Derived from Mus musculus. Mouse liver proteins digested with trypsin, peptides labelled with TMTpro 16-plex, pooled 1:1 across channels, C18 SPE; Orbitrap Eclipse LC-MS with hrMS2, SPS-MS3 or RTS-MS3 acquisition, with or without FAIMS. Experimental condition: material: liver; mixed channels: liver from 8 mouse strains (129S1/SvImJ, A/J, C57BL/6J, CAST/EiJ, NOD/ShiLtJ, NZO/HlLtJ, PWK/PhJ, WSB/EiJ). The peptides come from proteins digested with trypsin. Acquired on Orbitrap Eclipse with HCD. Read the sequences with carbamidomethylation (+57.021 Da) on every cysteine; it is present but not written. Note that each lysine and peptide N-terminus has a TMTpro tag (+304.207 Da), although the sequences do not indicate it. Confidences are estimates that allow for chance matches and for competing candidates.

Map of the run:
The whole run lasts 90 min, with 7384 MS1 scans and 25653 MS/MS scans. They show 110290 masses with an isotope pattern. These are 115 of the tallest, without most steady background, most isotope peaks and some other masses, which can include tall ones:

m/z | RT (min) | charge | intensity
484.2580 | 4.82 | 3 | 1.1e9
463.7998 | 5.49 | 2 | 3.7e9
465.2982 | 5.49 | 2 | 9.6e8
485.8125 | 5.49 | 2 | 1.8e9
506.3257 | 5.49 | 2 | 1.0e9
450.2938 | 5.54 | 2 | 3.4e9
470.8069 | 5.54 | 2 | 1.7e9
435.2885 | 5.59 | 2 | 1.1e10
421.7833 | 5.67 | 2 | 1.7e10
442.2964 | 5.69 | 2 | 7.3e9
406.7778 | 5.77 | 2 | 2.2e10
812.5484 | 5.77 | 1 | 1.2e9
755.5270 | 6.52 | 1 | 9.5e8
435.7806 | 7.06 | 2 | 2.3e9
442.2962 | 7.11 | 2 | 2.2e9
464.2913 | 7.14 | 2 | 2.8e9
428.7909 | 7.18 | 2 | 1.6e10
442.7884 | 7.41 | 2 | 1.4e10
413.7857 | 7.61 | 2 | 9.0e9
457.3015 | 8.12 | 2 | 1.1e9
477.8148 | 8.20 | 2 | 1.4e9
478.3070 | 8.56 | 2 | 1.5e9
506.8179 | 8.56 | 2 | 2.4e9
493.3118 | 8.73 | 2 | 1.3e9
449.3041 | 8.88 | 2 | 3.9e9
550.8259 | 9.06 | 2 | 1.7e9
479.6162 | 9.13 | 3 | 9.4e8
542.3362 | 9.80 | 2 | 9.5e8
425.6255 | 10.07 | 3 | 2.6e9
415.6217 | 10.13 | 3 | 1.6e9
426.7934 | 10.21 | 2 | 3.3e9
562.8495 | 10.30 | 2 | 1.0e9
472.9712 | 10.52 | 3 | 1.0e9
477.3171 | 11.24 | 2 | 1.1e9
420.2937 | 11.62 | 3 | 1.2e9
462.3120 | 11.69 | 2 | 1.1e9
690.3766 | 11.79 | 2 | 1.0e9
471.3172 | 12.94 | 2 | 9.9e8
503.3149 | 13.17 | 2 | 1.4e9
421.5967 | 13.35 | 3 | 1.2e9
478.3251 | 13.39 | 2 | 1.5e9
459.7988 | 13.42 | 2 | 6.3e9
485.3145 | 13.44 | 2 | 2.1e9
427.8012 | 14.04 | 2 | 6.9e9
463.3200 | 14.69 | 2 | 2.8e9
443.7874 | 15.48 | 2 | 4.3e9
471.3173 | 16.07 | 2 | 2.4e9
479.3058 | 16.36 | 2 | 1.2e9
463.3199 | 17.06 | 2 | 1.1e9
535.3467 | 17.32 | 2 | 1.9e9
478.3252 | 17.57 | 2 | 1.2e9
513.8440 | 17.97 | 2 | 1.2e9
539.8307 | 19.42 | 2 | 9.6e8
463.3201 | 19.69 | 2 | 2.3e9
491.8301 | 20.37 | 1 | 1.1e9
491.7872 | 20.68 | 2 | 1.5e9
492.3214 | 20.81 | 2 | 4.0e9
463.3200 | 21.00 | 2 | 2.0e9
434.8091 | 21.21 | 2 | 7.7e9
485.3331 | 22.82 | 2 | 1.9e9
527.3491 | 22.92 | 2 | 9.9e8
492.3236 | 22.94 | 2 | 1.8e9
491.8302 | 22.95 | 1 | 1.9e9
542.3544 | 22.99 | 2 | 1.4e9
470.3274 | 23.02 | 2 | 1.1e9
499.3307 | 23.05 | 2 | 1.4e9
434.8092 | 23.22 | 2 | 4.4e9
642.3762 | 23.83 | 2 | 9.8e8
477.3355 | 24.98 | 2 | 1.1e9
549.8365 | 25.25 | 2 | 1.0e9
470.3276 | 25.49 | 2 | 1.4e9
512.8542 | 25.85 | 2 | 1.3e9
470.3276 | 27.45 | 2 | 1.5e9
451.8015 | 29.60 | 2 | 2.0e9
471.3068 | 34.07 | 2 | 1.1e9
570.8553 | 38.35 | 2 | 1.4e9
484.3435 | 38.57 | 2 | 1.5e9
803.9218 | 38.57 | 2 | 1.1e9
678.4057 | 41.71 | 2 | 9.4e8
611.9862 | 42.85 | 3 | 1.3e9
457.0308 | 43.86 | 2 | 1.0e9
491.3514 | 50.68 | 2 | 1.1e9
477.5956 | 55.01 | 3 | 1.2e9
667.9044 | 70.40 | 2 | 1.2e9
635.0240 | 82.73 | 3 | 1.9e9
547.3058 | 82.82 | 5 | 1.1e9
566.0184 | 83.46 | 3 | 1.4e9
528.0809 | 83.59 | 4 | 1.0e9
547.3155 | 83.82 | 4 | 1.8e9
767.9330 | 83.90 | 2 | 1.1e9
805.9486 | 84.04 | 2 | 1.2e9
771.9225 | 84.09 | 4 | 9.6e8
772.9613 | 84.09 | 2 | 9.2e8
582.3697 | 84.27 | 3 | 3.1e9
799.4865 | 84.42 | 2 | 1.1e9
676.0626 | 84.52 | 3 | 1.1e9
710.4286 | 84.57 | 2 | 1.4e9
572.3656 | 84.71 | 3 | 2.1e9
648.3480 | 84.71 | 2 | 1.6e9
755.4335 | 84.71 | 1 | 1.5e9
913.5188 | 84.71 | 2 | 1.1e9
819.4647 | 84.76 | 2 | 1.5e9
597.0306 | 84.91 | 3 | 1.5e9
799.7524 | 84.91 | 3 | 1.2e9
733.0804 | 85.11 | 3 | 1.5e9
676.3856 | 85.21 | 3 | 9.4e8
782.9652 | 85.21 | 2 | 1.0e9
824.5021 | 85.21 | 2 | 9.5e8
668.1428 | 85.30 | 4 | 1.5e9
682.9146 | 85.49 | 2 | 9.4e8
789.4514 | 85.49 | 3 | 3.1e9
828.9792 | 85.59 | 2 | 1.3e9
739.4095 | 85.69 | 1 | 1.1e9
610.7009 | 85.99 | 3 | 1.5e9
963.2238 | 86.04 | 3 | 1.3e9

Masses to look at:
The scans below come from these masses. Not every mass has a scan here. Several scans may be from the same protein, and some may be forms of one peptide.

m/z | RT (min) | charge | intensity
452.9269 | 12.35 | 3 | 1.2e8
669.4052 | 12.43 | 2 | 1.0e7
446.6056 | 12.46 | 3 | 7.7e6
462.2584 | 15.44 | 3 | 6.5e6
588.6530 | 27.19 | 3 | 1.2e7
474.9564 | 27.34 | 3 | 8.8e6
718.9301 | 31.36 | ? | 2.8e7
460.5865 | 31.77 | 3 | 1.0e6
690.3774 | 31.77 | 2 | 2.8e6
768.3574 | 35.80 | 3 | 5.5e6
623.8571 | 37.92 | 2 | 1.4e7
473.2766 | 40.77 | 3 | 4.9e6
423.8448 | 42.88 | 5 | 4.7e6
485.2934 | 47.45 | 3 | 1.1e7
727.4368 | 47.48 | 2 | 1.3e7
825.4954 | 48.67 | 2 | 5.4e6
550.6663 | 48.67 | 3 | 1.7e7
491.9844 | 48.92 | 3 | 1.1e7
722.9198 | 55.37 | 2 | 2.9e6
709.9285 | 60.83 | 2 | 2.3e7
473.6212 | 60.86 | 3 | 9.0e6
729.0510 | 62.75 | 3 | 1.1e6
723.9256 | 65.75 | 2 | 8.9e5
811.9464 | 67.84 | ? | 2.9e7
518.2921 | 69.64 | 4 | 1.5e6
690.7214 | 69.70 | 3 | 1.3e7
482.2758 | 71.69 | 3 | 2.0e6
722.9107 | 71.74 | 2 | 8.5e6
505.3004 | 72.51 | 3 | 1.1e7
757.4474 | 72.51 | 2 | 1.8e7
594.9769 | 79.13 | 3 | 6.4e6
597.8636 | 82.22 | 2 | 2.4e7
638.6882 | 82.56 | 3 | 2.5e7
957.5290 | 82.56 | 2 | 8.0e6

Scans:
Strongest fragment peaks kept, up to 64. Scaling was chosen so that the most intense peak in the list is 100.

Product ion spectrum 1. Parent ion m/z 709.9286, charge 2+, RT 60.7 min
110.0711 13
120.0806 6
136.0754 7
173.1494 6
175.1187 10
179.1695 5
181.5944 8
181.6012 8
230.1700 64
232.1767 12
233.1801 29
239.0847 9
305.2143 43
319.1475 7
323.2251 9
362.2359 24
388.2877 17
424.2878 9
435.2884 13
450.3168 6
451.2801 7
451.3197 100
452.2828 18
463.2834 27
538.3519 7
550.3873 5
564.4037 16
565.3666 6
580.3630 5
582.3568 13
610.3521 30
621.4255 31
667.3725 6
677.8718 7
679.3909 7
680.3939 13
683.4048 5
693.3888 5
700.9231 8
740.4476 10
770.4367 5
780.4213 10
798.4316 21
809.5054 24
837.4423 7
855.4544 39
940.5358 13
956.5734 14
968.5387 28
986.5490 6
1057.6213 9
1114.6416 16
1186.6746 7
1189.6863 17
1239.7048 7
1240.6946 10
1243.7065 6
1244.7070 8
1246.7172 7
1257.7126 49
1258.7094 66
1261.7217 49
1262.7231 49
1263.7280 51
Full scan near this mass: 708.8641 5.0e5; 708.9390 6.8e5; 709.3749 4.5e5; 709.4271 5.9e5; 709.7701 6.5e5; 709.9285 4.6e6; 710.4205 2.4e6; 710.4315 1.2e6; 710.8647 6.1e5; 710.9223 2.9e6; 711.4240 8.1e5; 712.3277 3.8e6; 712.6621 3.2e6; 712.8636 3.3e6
Peak assignments: 451.3197 [y1]; 564.4037 [y2]; 621.4255 [y3]; 809.5054 [y5]; 956.5734 [y6]; 1057.6213 [y7]; 362.2359 [b1]; 463.2834 [b2]; 610.3521 [b3]; 798.4316 [b5]; 855.4544 [b6]; 968.5387 [b7]; 693.3888 [b4-H2O]; 780.4213 [b5-H2O]; 837.4423 [b6-H2O]; 435.2884 [a2]; 582.3568 [a3]; 770.4367 [a5]; 940.5358 [a7]; 700.9231 [parent-H2O 2+]; 120.0806 [imm. F]; 305.2143 [tag ion]
Sequences that fit:
- GTFTSGLK (confidence 0.99)

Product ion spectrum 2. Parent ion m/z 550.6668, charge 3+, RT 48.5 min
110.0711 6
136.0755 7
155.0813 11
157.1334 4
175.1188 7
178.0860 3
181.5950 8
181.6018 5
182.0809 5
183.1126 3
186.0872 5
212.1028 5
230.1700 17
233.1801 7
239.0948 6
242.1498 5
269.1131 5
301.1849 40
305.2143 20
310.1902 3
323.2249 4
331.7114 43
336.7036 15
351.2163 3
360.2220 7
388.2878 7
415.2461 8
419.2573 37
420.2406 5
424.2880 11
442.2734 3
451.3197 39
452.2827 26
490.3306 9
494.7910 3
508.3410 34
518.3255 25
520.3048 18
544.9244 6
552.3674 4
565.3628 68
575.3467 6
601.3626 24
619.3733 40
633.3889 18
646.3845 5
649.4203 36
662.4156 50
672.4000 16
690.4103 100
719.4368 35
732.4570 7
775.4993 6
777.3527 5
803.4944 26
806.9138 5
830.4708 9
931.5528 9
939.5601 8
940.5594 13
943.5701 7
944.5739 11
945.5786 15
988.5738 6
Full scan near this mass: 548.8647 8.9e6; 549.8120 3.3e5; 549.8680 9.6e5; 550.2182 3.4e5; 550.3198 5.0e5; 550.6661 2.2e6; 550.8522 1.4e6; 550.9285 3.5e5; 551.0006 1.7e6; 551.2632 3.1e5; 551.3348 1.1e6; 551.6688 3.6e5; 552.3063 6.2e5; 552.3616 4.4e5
Peak assignments: 451.3197 [y1]; 508.3410 [y2]; 565.3628 [y3]; 662.4156 [y4]; 331.7114 [y4 2+]; 719.4368 [y5]; 360.2220 [y5 2+]; 419.2573 [b1]; 518.3255 [b2]; 619.3733 [b3]; 690.4103 [b4]; 803.4944 [b5]; 931.5528 [b6]; 988.5738 [b7]; 830.4708 [y6-NH3]; 601.3626 [b3-H2O]; 672.4000 [b4-H2O]; 490.3306 [a2]; 775.4993 [a5]; 155.0813 [internal GP]; 186.0872 [internal QG]; 212.1028 [internal GPG]; 242.1498 [internal IQ]; 305.2143 [tag ion]
Sequences that fit:
- NVTAIQGPGGK (confidence 0.99)

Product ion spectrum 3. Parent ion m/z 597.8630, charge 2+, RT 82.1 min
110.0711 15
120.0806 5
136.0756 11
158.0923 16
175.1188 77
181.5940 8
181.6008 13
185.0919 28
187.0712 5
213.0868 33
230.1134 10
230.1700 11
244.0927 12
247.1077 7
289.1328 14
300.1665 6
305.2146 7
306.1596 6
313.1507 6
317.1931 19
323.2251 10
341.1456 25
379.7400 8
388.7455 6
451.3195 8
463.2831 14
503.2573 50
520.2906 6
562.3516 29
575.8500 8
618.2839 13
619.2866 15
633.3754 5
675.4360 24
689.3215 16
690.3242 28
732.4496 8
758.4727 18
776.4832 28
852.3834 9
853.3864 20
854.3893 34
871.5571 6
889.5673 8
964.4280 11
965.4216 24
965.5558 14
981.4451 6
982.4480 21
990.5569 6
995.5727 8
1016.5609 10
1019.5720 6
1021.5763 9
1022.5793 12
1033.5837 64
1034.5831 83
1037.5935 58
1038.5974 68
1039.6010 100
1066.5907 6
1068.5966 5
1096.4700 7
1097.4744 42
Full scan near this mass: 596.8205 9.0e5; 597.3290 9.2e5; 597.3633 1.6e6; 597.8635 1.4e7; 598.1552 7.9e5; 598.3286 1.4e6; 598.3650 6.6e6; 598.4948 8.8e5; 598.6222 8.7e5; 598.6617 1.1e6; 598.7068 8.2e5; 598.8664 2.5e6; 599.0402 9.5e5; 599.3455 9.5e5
Peak assignments: 175.1188 [y1]; 306.1596 [y2]; 520.2906 [y4]; 633.3754 [y5]; 317.1931 [y5 2+]; 732.4496 [y6]; 463.2831 [b2]; 562.3516 [b3]; 675.4360 [b4]; 776.4832 [b5]; 889.5673 [b6]; 158.0923 [y1-NH3]; 289.1328 [y2-NH3]; 758.4727 [b5-H2O]; 871.5571 [b6-H2O]; 305.2146 [tag ion]
Sequences that fit:
- GTVLTLMR (confidence 0.99)

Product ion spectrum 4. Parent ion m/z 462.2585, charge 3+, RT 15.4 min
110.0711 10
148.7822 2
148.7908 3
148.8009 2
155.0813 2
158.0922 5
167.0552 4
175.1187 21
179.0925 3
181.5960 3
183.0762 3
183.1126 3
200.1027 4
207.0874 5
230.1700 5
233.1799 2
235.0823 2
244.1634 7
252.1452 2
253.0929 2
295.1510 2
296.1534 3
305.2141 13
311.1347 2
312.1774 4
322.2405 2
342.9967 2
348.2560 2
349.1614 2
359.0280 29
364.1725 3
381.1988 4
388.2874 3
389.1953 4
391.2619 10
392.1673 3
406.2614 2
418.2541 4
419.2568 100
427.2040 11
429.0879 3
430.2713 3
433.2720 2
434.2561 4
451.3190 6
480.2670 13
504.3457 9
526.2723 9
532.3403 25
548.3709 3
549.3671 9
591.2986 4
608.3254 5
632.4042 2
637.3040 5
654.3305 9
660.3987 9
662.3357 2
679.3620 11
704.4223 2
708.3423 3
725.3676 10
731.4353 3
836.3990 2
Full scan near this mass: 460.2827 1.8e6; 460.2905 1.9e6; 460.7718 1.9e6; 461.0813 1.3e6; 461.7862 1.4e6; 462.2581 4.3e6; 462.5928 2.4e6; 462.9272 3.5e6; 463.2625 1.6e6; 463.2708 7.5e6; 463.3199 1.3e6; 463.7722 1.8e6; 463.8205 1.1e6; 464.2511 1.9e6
Peak assignments: 175.1187 [y1]; 312.1774 [y2]; 427.2040 [y3]; 526.2723 [y4]; 654.3305 [y5]; 725.3676 [y6]; 419.2568 [b1]; 532.3403 [b2]; 660.3987 [b3]; 731.4353 [b4]; 158.0922 [y1-NH3]; 295.1510 [y2-NH3]; 637.3040 [y5-NH3]; 708.3423 [y6-NH3]; 836.3990 [y7-NH3]; 391.2619 [a1]; 504.3457 [a2]; 632.4042 [a3]; 200.1027 [internal QA]; 235.0823 [internal S(+27.99)H-H2O]; 253.0929 [internal S(+27.99)H]; 110.0711 [imm. H]; 305.2141 [tag ion]
Sequences that fit:
- NLQAQVS(+27.99)HR (confidence 0.90)

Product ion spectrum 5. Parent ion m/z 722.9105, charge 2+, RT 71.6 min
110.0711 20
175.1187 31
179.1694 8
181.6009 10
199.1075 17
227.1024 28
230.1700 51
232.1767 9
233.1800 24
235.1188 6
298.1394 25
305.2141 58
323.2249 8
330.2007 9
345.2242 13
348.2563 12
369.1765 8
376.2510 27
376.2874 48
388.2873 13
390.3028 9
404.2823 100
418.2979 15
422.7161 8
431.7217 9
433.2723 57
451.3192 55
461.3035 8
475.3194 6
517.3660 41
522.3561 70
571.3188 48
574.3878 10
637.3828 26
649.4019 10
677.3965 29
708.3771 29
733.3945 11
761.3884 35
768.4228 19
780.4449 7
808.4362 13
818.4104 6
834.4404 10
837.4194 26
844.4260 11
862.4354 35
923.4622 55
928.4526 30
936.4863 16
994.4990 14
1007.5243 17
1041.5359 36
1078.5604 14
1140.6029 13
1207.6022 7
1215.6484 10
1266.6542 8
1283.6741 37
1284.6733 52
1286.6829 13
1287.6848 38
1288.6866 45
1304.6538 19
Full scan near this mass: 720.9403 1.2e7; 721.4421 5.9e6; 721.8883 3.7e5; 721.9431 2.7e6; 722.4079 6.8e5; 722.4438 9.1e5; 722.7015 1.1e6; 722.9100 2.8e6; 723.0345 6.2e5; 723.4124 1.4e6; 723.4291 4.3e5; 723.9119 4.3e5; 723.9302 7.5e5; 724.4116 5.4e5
Peak assignments: 451.3192 [y1]; 522.3561 [y2]; 637.3828 [y3]; 768.4228 [y4]; 928.4526 [y5]; 1041.5359 [y6]; 404.2823 [b1]; 517.3660 [b2]; 677.3965 [b3]; 808.4362 [b4]; 923.4622 [b5]; 994.4990 [b6]; 376.2874 [a1]; 649.4019 [a3]; 780.4449 [a4]; 305.2141 [tag ion]
Sequences that fit:
- VLCMDAK (confidence 0.99)

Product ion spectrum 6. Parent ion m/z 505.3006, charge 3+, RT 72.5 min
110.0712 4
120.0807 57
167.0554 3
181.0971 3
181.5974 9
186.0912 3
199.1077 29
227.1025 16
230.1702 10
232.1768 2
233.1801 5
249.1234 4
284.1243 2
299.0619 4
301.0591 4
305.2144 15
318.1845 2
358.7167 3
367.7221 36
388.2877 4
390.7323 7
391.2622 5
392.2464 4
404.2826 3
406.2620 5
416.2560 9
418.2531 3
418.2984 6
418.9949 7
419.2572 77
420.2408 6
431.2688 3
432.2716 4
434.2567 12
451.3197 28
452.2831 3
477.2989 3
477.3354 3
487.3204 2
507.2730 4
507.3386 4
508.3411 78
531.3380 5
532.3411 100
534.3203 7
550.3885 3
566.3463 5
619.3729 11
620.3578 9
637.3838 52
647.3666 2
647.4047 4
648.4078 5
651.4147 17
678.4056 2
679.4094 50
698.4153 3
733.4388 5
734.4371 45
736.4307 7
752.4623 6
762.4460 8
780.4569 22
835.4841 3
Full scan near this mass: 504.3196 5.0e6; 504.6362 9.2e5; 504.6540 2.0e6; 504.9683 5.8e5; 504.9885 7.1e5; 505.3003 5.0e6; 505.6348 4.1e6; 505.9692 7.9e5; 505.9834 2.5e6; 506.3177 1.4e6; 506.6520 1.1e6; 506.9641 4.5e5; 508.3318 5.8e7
Peak assignments: 451.3197 [y1]; 508.3411 [y2]; 637.3838 [y3]; 734.4371 [y4]; 367.7221 [y4 2+]; 835.4841 [y5]; 419.2572 [b1]; 532.3411 [b2]; 679.4094 [b3]; 780.4569 [b4]; 619.3729 [y3-H2O]; 620.3578 [y3-NH3]; 358.7167 [y4-H2O 2+]; 762.4460 [b4-H2O]; 391.2622 [a1]; 651.4147 [a3]; 752.4623 [a4]; 181.0971 [internal TP-H2O]; 199.1077 [internal TP]; 227.1025 [internal PE]; 249.1234 [internal FT]; 284.1243 [internal PEG]; 120.0807 [imm. F]; 305.2144 [tag ion]
Sequences that fit:
- NLFTPEGK (confidence 0.99)

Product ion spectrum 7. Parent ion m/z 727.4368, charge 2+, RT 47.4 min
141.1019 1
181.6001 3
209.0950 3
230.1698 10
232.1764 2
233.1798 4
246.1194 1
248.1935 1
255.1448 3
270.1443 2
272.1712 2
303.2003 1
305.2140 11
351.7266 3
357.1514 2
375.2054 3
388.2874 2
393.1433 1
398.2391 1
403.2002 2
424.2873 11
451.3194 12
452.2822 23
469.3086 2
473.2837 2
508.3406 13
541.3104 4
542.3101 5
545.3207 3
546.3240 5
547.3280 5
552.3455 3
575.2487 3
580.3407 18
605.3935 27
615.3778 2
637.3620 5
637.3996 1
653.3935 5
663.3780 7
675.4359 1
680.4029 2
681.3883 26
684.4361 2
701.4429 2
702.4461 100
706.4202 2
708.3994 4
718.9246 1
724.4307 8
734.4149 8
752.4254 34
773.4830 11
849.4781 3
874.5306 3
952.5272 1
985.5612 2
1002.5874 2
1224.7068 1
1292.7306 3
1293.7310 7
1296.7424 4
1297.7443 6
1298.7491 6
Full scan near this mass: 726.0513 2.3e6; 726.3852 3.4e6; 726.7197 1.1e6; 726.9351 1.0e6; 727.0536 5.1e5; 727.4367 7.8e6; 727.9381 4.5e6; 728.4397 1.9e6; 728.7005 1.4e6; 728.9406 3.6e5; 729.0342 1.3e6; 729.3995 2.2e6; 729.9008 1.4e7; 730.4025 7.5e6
Peak assignments: 451.3194 [y1]; 508.3406 [y2]; 605.3935 [y3]; 702.4461 [y4]; 351.7266 [y4 2+]; 773.4830 [y5]; 874.5306 [y6]; 1002.5874 [y7]; 452.2822 [b1]; 580.3407 [b2]; 681.3883 [b3]; 752.4254 [b4]; 849.4781 [b5]; 684.4361 [y4-H2O]; 663.3780 [b3-H2O]; 734.4149 [b4-H2O]; 424.2873 [a1]; 552.3455 [a2]; 653.3935 [a3]; 724.4307 [a4]; 718.9246 [parent-NH3 2+]; 270.1443 [internal TAP]; 305.2140 [tag ion]
Sequences that fit:
- FQTAPPGK (confidence 0.99)

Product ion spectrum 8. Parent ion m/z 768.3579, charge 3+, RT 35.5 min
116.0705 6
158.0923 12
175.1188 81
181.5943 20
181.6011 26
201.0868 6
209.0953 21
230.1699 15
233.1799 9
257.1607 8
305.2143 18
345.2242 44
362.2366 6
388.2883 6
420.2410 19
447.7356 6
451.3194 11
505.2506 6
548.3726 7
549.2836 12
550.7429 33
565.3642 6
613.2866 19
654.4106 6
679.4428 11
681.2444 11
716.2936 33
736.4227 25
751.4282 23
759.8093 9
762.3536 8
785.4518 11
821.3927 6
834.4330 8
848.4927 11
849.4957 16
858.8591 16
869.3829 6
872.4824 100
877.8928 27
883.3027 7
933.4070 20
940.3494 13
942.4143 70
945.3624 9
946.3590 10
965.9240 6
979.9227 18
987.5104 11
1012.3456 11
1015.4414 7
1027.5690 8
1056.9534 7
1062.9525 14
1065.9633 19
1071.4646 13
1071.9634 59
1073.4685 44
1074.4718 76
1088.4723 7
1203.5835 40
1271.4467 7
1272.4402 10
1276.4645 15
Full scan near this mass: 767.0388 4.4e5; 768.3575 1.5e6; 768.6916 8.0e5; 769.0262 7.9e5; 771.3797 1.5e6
Peak assignments: 175.1188 [y1]; 345.2242 [y3]; 785.4518 [y7]; 872.4824 [y8]; 987.5104 [y9]; 613.2866 [y11 2+]; 877.8928 [y17 2+]; 942.4143 [y18 2+]; 420.2410 [b1]; 549.2836 [b2]; 821.3927 [b5]; 158.0923 [y1-NH3]; 257.1607 [y2-NH3]; 869.3829 [y17-NH3 2+]; 933.4070 [y18-H2O 2+]; 762.3536 [parent-H2O 3+]; 305.2143 [tag ion]
Sequences that fit:
- DEQGSAADSEDSPTIEAVR, carrying a sodium ion in place of a proton (+21.982 Da) at an undetermined site (confidence 0.90)

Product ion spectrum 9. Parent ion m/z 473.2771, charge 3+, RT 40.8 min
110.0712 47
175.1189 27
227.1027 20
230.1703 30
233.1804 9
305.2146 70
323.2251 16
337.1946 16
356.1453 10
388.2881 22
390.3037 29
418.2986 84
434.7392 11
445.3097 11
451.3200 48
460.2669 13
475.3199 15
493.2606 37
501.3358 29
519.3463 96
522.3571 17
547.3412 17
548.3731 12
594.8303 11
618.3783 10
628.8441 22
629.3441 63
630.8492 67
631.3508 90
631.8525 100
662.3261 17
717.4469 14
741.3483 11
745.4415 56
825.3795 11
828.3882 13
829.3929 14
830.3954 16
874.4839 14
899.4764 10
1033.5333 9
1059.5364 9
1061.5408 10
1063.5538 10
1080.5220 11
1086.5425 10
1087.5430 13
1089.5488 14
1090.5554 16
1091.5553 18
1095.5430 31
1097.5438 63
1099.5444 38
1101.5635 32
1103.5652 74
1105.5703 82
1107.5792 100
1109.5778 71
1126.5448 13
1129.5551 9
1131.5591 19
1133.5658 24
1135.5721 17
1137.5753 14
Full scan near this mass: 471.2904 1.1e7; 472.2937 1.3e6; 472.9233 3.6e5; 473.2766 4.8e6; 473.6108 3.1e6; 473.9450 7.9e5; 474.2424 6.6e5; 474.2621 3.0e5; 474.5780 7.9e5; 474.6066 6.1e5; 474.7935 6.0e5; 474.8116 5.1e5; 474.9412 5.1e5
Peak assignments: 451.3200 [y1]; 522.3571 [y2]; 337.1946 [y3 2+]; 899.4764 [y5]; 418.2986 [b1]; 519.3463 [b2]; 745.4415 [b4]; 501.3358 [b2-H2O]; 390.3037 [a1]; 717.4469 [a4]; 305.2146 [tag ion]
Sequences that fit:
- ITPEEAK with a sodium ion in place of a proton (+21.982 Da) (unlocalised) (confidence 0.90)

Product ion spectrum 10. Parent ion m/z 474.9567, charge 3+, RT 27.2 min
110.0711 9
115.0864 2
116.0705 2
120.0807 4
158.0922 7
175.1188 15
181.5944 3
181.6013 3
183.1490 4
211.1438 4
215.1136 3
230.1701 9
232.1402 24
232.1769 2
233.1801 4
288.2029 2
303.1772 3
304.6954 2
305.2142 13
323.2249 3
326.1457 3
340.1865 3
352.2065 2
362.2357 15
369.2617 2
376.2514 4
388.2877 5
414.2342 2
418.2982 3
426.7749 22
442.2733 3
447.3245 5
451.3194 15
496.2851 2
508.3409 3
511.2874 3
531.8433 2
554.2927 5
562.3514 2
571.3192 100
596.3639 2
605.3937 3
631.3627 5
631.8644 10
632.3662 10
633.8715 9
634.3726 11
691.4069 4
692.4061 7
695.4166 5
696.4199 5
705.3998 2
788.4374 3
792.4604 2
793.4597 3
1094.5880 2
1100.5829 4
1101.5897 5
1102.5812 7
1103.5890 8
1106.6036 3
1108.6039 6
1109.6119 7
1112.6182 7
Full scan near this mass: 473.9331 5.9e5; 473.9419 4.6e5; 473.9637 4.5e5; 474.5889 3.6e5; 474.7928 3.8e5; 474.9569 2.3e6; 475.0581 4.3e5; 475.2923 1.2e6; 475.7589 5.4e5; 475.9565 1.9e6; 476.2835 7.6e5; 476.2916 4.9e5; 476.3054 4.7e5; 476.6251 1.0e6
Peak assignments: 175.1188 [y1]; 232.1402 [y2]; 571.3192 [y5]; 369.2617 [b1 2+]; 426.7749 [b2 2+]; 531.8433 [b4 2+]; 596.3639 [b5 2+]; 158.0922 [y1-NH3]; 215.1136 [y2-NH3]; 554.2927 [y5-NH3]; 183.1490 [internal PL-CO]; 211.1438 [internal PL]; 340.1865 [internal PLE]; 305.2142 [tag ion]
Sequences that fit:
- KDPLEGR (confidence 0.75)

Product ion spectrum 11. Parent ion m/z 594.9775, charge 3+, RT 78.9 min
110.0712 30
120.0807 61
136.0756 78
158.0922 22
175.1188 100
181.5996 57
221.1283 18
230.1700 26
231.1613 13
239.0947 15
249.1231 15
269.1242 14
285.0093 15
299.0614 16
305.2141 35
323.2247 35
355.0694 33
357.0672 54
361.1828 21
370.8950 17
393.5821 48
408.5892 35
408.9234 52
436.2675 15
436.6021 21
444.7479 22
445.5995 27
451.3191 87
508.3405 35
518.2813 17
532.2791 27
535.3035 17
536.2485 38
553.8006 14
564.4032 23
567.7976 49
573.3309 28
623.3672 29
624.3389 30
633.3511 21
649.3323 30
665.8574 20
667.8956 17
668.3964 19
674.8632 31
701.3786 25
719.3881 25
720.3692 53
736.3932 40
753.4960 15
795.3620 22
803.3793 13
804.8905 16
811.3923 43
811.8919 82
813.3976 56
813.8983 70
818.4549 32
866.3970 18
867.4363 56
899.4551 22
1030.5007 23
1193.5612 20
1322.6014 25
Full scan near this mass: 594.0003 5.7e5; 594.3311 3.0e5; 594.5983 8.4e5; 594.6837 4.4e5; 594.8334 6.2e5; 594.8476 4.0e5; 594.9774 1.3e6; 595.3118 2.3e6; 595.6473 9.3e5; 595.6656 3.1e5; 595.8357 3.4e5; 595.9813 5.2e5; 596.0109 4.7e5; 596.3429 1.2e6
Peak assignments: 175.1188 [y1]; 536.2485 [y4]; 649.3323 [y5]; 720.3692 [y6]; 867.4363 [y7]; 1030.5007 [y8]; 1193.5612 [y9]; 1322.6014 [y10]; 231.1613 [b1 2+]; 532.2791 [b5 2+]; 567.7976 [b6 2+]; 624.3389 [b7 2+]; 674.8632 [b8 2+]; 158.0922 [y1-NH3]; 573.3309 [b2-NH3]; 736.3932 [b3-NH3]; 899.4551 [b4-NH3]; 665.8574 [b8-H2O 2+]; 120.0807 [imm. F]; 136.0756 [imm. Y]; 305.2141 [tag ion]
Sequences that fit:
- REYYFAITMER (confidence 0.99)

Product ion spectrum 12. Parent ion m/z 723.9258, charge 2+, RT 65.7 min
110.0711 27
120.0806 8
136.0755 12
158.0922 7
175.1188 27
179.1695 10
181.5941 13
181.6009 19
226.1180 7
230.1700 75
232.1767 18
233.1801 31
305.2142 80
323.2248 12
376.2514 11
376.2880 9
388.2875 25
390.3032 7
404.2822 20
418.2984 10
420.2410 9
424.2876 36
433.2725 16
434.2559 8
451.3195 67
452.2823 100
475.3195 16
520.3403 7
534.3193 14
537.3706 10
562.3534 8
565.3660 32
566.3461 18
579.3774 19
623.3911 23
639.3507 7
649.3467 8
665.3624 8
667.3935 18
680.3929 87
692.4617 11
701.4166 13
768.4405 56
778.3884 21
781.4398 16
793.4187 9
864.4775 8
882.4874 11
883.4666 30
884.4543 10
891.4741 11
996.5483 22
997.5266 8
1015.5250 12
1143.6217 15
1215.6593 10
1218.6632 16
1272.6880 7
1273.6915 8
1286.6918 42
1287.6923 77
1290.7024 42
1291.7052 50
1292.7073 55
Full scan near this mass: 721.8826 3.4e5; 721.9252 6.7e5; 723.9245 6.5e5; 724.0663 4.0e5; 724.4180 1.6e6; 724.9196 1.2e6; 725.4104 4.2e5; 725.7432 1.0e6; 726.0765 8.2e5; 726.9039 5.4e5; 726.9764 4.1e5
Peak assignments: no ion series assigned
Sequences that fit: not identified

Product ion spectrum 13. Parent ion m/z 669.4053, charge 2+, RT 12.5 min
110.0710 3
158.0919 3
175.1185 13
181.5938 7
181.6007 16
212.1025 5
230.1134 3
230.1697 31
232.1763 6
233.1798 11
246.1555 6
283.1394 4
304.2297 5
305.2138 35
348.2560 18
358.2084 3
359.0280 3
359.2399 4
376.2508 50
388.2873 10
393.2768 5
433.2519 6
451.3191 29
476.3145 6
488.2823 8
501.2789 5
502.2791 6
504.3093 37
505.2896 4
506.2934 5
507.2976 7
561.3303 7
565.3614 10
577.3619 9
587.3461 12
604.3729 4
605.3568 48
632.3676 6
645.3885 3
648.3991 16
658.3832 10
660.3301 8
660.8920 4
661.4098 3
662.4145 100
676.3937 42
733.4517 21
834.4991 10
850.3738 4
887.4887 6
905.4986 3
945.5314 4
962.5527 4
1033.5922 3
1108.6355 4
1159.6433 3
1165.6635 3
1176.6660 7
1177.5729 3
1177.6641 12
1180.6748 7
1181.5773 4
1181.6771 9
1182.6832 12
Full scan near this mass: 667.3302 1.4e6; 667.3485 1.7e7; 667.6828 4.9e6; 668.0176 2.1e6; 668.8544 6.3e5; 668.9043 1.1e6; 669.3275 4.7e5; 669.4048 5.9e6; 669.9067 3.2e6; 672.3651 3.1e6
Peak assignments: 451.3191 [y1]; 565.3614 [y2]; 662.4145 [y3]; 733.4517 [y4]; 834.4991 [y5]; 962.5527 [y6]; 376.2508 [b1]; 504.3093 [b2]; 605.3568 [b3]; 676.3937 [b4]; 887.4887 [b6]; 645.3885 [y3-NH3]; 945.5314 [y6-NH3]; 587.3461 [b3-H2O]; 658.3832 [b4-H2O]; 348.2560 [a1]; 476.3145 [a2]; 577.3619 [a3]; 648.3991 [a4]; 660.8920 [parent-NH3 2+]; 212.1025 [internal PN]; 230.1134 [internal QT]; 283.1394 [internal APN]; 305.2138 [tag ion]
Sequences that fit:
- AQTAPNK (confidence 0.99)
Probable second peptide in the scan: EEDGDELAR, 2+, precursor 669.33. Ions: 175.1185 [y1]; 246.1555 [y2]; 359.2399 [y3]; 488.2823 [y4]; 660.3301 [y6]; 850.3738 [b5]

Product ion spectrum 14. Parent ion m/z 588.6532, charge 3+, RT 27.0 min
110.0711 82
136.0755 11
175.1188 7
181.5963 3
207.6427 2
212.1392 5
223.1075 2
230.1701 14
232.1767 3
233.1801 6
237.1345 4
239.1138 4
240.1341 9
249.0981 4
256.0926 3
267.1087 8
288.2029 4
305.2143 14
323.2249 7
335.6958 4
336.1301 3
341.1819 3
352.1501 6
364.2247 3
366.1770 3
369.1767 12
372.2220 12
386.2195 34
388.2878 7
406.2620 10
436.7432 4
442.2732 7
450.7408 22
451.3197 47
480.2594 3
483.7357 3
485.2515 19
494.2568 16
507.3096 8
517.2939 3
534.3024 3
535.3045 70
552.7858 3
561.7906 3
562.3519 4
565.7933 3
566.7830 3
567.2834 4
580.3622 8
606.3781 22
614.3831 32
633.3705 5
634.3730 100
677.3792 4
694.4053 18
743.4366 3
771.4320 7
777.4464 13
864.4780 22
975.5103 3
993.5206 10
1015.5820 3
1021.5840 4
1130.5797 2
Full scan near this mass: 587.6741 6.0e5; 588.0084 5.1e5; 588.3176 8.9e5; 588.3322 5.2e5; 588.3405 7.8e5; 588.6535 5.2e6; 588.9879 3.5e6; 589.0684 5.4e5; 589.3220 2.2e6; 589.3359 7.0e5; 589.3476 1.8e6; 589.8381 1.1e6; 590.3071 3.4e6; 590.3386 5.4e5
Peak assignments: 451.3197 [y1]; 614.3831 [y2]; 777.4464 [y3]; 864.4780 [y4]; 993.5206 [y5]; 1130.5797 [y6]; 565.7933 [y6 2+]; 406.2620 [b1]; 535.3045 [b2]; 634.3730 [b3]; 771.4320 [b4]; 386.2195 [b4 2+]; 450.7408 [b5 2+]; 494.2568 [b6 2+]; 975.5103 [y5-H2O]; 517.2939 [b2-H2O]; 485.2515 [b6-H2O 2+]; 566.7830 [b7-H2O 2+]; 507.3096 [a2]; 606.3781 [a3]; 743.4366 [a4]; 237.1345 [internal VH]; 239.1138 [internal HE-CO]; 249.0981 [internal HE-H2O]; 267.1087 [internal HE]; 366.1770 [internal EVH]; 110.0711 [imm. H]; 136.0755 [imm. Y]; 305.2143 [tag ion]; 567.2834 [b7-H2O 2+ 13C]
Sequences that fit:
- TEVHESYYK (confidence 0.99)

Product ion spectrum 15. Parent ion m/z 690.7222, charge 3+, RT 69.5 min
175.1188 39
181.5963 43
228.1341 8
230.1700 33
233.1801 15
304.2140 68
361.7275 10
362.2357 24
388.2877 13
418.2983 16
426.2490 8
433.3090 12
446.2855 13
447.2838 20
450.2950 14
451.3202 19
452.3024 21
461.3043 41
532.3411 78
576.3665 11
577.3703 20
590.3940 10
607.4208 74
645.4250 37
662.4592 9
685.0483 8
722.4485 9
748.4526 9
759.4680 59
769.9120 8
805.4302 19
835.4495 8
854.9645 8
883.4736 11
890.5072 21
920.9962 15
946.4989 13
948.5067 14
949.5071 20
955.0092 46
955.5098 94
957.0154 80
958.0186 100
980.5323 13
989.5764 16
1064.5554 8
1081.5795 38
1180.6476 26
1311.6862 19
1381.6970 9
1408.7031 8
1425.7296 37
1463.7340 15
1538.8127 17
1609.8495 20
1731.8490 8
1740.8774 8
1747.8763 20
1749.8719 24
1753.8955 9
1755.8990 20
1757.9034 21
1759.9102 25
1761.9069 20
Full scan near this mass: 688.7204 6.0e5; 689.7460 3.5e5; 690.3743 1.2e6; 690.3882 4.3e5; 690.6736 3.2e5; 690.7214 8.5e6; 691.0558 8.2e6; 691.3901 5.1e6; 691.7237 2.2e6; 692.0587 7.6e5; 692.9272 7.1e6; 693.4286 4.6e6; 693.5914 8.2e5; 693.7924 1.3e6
Peak assignments: 175.1188 [y1]; 607.4208 [y2]; 304.2140 [y2 2+]; 722.4485 [y3]; 361.7275 [y3 2+]; 426.2490 [y4 2+]; 980.5323 [y5]; 1081.5795 [y6]; 1180.6476 [y7]; 1311.6862 [y8]; 1425.7296 [y9]; 1538.8127 [y10]; 769.9120 [y10 2+]; 1609.8495 [y11]; 805.4302 [y11 2+]; 854.9645 [y12 2+]; 362.2357 [b1]; 461.3043 [b2]; 532.3411 [b3]; 645.4250 [b4]; 759.4680 [b5]; 890.5072 [b6]; 989.5764 [b7]; 1463.7340 [b11]; 590.3940 [y2-NH3]; 1064.5554 [y6-NH3]; 1408.7031 [y9-NH3]; 433.3090 [a2]; 685.0483 [parent-NH3 3+]; 228.1341 [internal IN]
Sequences that fit:
- GVAINMVTEEDKR (confidence 0.99)

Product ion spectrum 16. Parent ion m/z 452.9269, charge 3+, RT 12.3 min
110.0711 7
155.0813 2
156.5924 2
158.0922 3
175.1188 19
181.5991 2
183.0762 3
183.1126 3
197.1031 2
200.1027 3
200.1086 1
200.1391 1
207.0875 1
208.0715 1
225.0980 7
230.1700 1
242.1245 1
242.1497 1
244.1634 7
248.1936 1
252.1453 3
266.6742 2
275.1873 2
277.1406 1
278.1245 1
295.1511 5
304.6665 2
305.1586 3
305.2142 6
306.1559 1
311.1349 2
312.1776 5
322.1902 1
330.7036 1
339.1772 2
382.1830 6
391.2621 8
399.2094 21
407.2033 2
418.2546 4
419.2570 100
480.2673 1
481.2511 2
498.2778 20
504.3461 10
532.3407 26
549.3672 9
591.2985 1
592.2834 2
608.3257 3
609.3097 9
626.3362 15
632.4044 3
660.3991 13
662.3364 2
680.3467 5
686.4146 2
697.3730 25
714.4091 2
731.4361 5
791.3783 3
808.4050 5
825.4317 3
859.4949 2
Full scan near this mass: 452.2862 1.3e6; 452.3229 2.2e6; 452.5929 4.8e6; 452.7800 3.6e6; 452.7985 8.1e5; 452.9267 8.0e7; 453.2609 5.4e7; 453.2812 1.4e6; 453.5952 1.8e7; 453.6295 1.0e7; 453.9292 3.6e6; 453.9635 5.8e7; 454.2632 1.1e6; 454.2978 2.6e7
Compared with scan 4, the neutral mass is about 27.99 Da lighter. The peaks in common include scan 4's b1, b2, b3, b4, y1 and y2. Moved by the same mass: scan 4's y3 to 399.2094, y4 to 498.2778, y5 to 626.3362, y6 to 697.3730.
Peak assignments: 175.1188 [y1]; 312.1776 [y2]; 156.5924 [y2 2+]; 399.2094 [y3]; 200.1086 [y3 2+]; 498.2778 [y4]; 626.3362 [y5]; 697.3730 [y6]; 825.4317 [y7]; 419.2570 [b1]; 532.3407 [b2]; 660.3991 [b3]; 731.4361 [b4]; 859.4949 [b5]; 158.0922 [y1-NH3]; 295.1511 [y2-NH3]; 382.1830 [y3-NH3]; 480.2673 [y4-H2O]; 481.2511 [y4-NH3]; 608.3257 [y5-H2O]; 609.3097 [y5-NH3]; 304.6665 [y5-H2O 2+]; 305.1586 [y5-NH3 2+]; 680.3467 [y6-NH3]; 808.4050 [y7-NH3]; 714.4091 [b4-NH3]; 391.2621 [a1]; 504.3461 [a2]; 632.4044 [a3]; 197.1031 [internal SH-CO]; 200.1027 [internal QA]; 207.0875 [internal SH-H2O]; 225.0980 [internal SH]; 242.1497 [internal LQ]; 110.0711 [imm. H]; 305.2142 [tag ion]
Sequences that fit:
- NLQAQVSHR (confidence 0.99)

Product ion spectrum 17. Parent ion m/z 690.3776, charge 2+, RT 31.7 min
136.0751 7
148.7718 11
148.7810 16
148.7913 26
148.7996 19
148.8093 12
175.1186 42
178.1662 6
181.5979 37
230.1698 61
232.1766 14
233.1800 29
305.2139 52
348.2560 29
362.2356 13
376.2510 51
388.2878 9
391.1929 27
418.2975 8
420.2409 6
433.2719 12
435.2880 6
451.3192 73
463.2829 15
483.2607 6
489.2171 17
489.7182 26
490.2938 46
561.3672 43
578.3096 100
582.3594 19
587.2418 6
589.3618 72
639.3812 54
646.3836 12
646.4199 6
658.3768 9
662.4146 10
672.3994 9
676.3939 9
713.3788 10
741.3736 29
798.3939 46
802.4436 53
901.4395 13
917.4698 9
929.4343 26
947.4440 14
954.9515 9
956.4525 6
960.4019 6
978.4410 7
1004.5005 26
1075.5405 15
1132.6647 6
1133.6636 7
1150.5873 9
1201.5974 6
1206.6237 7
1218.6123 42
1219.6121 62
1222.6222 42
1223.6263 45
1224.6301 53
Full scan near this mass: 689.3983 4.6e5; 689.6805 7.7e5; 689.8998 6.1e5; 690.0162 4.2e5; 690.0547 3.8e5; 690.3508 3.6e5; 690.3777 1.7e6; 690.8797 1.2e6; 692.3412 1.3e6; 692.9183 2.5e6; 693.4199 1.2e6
Peak assignments: 451.3192 [y1]; 582.3594 [y2]; 639.3812 [y3]; 802.4436 [y4]; 917.4698 [y5]; 1004.5005 [y6]; 376.2510 [b1]; 463.2829 [b2]; 578.3096 [b3]; 741.3736 [b4]; 798.3939 [b5]; 929.4343 [b6]; 348.2560 [a1]; 435.2880 [a2]; 713.3788 [a4]; 901.4395 [a6]; 136.0751 [imm. Y]; 305.2139 [tag ion]
Sequences that fit:
- ASDYGMK (confidence 0.99)

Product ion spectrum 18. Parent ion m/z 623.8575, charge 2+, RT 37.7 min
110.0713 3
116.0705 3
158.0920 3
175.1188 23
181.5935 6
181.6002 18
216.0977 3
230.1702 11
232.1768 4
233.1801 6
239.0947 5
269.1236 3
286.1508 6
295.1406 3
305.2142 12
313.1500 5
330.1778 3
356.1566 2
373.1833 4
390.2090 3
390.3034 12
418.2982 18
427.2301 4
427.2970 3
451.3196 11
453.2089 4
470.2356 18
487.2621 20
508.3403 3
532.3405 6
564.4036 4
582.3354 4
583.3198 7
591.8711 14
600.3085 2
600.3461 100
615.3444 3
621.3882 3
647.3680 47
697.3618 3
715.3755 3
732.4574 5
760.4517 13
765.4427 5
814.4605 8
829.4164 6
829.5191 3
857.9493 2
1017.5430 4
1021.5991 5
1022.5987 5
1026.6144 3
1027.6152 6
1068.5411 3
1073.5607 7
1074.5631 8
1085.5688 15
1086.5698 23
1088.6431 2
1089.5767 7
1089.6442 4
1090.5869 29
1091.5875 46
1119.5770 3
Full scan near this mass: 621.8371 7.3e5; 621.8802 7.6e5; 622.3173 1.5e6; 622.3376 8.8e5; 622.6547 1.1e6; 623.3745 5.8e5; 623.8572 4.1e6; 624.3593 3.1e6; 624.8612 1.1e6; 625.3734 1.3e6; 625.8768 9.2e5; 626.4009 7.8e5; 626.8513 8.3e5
Peak assignments: 175.1188 [y1]; 390.2090 [y3]; 487.2621 [y4]; 600.3461 [y5]; 715.3755 [y6]; 829.4164 [y7]; 418.2982 [b1]; 532.3405 [b2]; 647.3680 [b3]; 760.4517 [b4]; 158.0920 [y1-NH3]; 286.1508 [y2-NH3]; 373.1833 [y3-NH3]; 470.2356 [y4-NH3]; 582.3354 [y5-H2O]; 583.3198 [y5-NH3]; 697.3618 [y6-H2O]; 390.3034 [a1]; 732.4574 [a4]; 615.3444 [parent-NH3 2+]; 216.0977 [internal SQ]; 295.1406 [internal PSQ-H2O]; 313.1500 [internal PSQ]; 305.2142 [tag ion]
Sequences that fit:
- LNDLPSQR (confidence 0.99)

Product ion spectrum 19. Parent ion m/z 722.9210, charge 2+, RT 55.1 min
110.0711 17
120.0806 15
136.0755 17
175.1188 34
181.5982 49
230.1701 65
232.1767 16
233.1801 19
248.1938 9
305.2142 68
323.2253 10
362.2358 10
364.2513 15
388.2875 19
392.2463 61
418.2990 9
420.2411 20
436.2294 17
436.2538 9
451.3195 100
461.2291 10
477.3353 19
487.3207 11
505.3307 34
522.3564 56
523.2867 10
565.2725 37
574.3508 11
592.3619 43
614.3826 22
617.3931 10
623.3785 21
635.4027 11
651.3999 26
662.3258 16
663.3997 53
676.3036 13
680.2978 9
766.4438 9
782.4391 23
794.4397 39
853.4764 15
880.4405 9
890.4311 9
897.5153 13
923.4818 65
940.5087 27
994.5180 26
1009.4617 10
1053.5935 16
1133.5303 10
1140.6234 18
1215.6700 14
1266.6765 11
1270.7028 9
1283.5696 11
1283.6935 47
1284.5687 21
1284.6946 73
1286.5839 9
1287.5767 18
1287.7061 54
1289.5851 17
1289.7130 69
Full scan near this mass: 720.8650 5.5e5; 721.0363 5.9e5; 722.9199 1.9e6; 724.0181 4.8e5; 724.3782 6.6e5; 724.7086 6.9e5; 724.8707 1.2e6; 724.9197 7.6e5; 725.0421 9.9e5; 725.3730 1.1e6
Peak assignments: 451.3195 [y1]; 522.3564 [y2]; 651.3999 [y3]; 782.4391 [y4]; 853.4764 [y5]; 940.5087 [y6]; 1053.5935 [y7]; 392.2463 [b1]; 505.3307 [b2]; 592.3619 [b3]; 663.3997 [b4]; 794.4397 [b5]; 923.4818 [b6]; 994.5180 [b7]; 487.3207 [b2-H2O]; 574.3508 [b3-H2O]; 364.2513 [a1]; 477.3353 [a2]; 635.4027 [a4]; 766.4438 [a5]; 305.2142 [tag ion]
Sequences that fit:
- SLSAMEAK (confidence 0.99)

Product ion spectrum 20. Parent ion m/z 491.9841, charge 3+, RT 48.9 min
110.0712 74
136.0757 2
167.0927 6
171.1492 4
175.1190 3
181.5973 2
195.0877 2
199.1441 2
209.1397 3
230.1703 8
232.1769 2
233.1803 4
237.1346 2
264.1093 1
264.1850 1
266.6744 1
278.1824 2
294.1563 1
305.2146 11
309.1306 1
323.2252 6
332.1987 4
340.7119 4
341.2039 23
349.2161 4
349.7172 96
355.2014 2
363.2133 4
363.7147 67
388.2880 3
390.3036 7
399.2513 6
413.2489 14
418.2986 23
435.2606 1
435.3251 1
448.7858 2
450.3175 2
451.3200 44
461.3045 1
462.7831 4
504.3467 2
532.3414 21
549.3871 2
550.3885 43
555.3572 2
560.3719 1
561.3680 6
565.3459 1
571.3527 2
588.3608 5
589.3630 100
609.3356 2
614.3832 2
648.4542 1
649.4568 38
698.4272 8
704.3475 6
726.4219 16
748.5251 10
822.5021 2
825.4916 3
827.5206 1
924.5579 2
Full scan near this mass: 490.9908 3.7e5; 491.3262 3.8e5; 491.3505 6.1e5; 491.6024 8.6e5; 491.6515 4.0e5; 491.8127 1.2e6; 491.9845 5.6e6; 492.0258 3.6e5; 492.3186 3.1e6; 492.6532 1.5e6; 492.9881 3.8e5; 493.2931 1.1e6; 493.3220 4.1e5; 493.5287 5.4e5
Peak assignments: 451.3200 [y1]; 550.3885 [y2]; 649.4568 [y3]; 748.5251 [y4]; 418.2986 [b1]; 532.3414 [b2]; 589.3630 [b3]; 726.4219 [b4]; 363.7147 [b4 2+]; 825.4916 [b5]; 413.2489 [b5 2+]; 924.5579 [b6]; 462.7831 [b6 2+]; 571.3527 [b3-H2O]; 355.2014 [b4-NH3 2+]; 390.3036 [a1]; 504.3467 [a2]; 561.3680 [a3]; 698.4272 [a4]; 167.0927 [internal GH-CO]; 171.1492 [internal VV-CO]; 195.0877 [internal GH]; 199.1441 [internal VV]; 209.1397 [internal HV-CO]; 237.1346 [internal HV]; 294.1563 [internal GHV]; 309.1306 [internal NGH]; 110.0712 [imm. H]; 305.2146 [tag ion]
Sequences that fit:
- LNGHVVVK (confidence 0.99)

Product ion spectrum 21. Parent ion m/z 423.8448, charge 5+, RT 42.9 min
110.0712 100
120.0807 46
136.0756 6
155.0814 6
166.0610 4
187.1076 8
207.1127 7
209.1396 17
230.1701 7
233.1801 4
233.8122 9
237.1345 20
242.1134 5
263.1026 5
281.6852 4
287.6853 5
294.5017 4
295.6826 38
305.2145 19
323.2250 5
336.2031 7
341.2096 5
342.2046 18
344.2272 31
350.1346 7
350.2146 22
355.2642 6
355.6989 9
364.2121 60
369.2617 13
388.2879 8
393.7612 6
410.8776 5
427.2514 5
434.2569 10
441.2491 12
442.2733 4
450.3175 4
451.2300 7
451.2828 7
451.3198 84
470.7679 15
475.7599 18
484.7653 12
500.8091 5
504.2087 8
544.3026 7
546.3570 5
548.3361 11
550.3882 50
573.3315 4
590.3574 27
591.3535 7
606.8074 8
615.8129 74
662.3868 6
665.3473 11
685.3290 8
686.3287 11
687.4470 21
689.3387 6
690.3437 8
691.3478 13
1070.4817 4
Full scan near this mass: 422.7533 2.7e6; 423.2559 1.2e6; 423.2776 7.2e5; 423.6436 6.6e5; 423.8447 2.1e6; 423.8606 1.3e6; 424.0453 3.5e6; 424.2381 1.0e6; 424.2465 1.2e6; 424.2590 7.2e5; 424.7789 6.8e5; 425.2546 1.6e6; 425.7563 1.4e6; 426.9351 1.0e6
Peak assignments: 451.3198 [y1]; 550.3882 [y2]; 687.4470 [y3]; 344.2272 [y3 2+]; 393.7612 [y4 2+]; 500.8091 [y6 2+]; 434.2569 [b1]; 590.3574 [b2]; 295.6826 [b2 2+]; 364.2121 [b3 2+]; 441.2491 [b5 2+]; 294.5017 [b5 3+]; 484.7653 [b6 2+]; 615.8129 [b8 2+]; 410.8776 [b8 3+]; 665.3473 [b9 2+]; 573.3315 [b2-NH3]; 355.6989 [b3-NH3 2+]; 475.7599 [b6-H2O 2+]; 606.8074 [b8-H2O 2+]; 155.0814 [internal PG]; 209.1396 [internal VH-CO]; 237.1345 [internal VH]; 242.1134 [internal PGS]; 263.1026 [internal FD]; 336.2031 [internal VVH]; 350.1346 [internal SFD]; 451.2300 [internal DVVH]; 504.2087 [internal PGSFD]; 110.0712 [imm. H]; 120.0807 [imm. F]; 305.2145 [tag ion]
Sequences that fit:
- ERHPGSFDVVHVK (confidence 0.99)

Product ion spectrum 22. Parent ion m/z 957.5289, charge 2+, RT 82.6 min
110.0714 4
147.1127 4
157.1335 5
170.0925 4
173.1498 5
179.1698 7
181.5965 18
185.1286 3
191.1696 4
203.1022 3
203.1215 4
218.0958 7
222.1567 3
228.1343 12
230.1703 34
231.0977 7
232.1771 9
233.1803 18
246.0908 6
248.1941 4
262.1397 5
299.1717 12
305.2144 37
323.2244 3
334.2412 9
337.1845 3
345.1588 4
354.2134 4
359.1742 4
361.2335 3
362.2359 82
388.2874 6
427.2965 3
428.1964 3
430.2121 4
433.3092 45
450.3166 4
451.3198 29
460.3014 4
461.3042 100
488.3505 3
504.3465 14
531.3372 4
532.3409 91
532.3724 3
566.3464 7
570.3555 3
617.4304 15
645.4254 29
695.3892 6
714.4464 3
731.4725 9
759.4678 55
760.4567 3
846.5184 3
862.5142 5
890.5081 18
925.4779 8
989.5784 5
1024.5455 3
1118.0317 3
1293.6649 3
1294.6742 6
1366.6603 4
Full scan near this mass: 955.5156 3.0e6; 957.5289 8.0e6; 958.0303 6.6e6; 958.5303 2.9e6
Relative to scan 15, the neutral mass is about 156.10 Da lighter. The peaks in common include that scan's b1, b2, b3, b4, b5, b6 and b7. Moved by the same mass: scan 15's y2 to 451.3198 (y1 here), y3 to 566.3464 (y2 here), y6 to 925.4779 (y5 here), y7 to 1024.5455 (y6 here).
Peak assignments: 451.3198 [y1]; 566.3464 [y2]; 695.3892 [y3]; 925.4779 [y5]; 1024.5455 [y6]; 362.2359 [b1]; 461.3042 [b2]; 532.3409 [b3]; 645.4254 [b4]; 759.4678 [b5]; 890.5081 [b6]; 989.5784 [b7]; 334.2412 [a1]; 433.3092 [a2]; 504.3465 [a3]; 617.4304 [a4]; 731.4725 [a5]; 862.5142 [a6]; 157.1335 [internal AI-CO]; 185.1286 [internal AI]; 203.1022 [internal TE-CO]; 218.0958 [internal NM-CO]; 228.1343 [internal IN]; 231.0977 [internal TE]; 246.0908 [internal NM]; 299.1717 [internal AIN]; 345.1588 [internal NMV]; 359.1742 [internal INM]; 430.2121 [internal AINM]; 305.2144 [tag ion]
Sequences that fit:
- GVAINMVTEEDK (confidence 0.99)

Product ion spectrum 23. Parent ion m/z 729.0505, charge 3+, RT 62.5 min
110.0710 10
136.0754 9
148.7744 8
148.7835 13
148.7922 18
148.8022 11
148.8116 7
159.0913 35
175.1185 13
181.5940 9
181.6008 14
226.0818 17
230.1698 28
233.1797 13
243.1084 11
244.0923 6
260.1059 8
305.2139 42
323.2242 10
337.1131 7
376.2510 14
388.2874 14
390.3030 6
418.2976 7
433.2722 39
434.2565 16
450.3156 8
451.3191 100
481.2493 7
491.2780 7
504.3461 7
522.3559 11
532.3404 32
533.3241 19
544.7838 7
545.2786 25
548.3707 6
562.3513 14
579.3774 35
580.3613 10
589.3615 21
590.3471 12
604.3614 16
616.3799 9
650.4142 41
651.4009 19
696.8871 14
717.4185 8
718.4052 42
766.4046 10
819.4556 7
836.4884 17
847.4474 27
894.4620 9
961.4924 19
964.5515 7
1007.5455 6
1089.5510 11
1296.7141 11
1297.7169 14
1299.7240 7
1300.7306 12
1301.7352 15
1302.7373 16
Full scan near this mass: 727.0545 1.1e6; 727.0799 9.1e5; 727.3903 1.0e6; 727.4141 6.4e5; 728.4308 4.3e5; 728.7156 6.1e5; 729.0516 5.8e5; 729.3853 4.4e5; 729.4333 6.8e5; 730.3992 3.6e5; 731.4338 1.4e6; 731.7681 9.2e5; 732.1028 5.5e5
Peak assignments: 451.3191 [y1]; 522.3559 [y2]; 651.4009 [y3]; 491.2780 [b2]; 604.3614 [b3]; 504.3461 [y2-H2O]; 819.4556 [y5-NH3]; 159.0913 [imm. W]; 305.2139 [tag ion]
Sequences that fit:
- GELWDSGATQGQEAK (confidence 0.90)

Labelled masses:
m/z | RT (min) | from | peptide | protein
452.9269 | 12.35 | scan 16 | NLQAQVSHR | Acox1
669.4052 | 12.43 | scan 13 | AQTAPNK | Aars1
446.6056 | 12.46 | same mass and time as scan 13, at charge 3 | AQTAPNK | Aars1
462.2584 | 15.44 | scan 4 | NLQAQVS(+27.99)HR | Acox1
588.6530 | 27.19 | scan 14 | TEVHESYYK | Acox1
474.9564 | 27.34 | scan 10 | KDPLEGR (uncertain) | Mlec, if the peptide is right
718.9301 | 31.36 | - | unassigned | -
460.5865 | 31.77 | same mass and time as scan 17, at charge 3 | ASDYGMK | Mlec
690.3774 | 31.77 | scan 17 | ASDYGMK | Mlec
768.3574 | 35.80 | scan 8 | DEQGSAADSEDSPTIEAVR with a sodium ion in place of a proton (+21.982 Da) (unlocalised) | Alad
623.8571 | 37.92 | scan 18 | LNDLPSQR | Acox1
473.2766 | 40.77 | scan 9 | ITPEEAK and a sodium ion in place of a proton (+21.982 Da), position not fixed by the fragments | Rps4x
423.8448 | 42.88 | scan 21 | ERHPGSFDVVHVK | Rps4x
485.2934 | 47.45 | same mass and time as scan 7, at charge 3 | FQTAPPGK | Slc25a20
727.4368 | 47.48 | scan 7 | FQTAPPGK | Slc25a20
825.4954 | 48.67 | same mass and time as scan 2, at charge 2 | NVTAIQGPGGK | Idh3a
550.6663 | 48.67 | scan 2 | NVTAIQGPGGK | Idh3a
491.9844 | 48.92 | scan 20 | LNGHVVVK | Mlec
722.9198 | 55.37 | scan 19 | SLSAMEAK | Aars1
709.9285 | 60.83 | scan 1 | GTFTSGLK | Sucla2
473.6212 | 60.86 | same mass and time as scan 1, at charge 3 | GTFTSGLK | Sucla2
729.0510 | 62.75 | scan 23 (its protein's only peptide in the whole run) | GELWDSGATQGQEAK | Washc2 (rests on one peptide)
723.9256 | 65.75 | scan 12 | unassigned | -
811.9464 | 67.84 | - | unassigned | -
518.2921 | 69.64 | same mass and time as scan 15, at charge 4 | GVAINMVTEEDKR | Eif4a1
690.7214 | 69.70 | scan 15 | GVAINMVTEEDKR | Eif4a1
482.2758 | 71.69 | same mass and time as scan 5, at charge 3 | VLCMDAK | Sucla2
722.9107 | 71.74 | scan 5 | VLCMDAK | Sucla2
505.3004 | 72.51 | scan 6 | NLFTPEGK | Slc25a20
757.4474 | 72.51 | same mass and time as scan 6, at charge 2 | NLFTPEGK | Slc25a20
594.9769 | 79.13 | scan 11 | REYYFAITMER | Sucla2
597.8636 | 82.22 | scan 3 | GTVLTLMR | Slc25a20
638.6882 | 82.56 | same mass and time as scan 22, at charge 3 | GVAINMVTEEDK | Eif4a1
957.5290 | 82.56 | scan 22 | GVAINMVTEEDK | Eif4a1

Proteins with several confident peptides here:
- Scans 1, 5 and 11: 3 peptides of Succinate--CoA ligase [ADP-forming] subunit beta, mitochondrial (Sucla2, Q9Z2I9). These scans cover residues 109-116, 165-175 and 268-274 of its 463 residues.
- Scans 3, 6 and 7: 3 peptides of Mitochondrial carnitine/acylcarnitine carrier protein (Slc25a20, Q9Z2Z6). These scans cover residues 171-178, 195-202 and 237-244 of its 301 residues.
- Scans 4, 14, 16 and 18: 3 peptides of Peroxisomal acyl-coenzyme A oxidase 1 (Acox1, Q9R0H0). These scans cover residues 455-462, 501-509 and 644-652 of its 661 residues.
- Scans 9 and 21: 2 peptides of Small ribosomal subunit protein eS4 (Rps4x, P62702). These scans cover residues 114-120 and 199-211 of its 263 residues.
- Scans 13 and 19: 2 peptides of Alanine--tRNA ligase, cytoplasmic (Aars1, Q8BGQ7). These scans cover residues 773-780 and 783-789 of its 968 residues.
- Scans 15 and 22: 2 peptides of Eukaryotic initiation factor 4A-I (Eif4a1, P60843). These scans cover residues 370-382 of its 406 residues.
- Scans 17 and 20: 2 peptides of Malectin (Mlec, Q6ZQI3). These scans cover residues 78-84 and 143-150 of its 291 residues. Scan 10 may belong here too.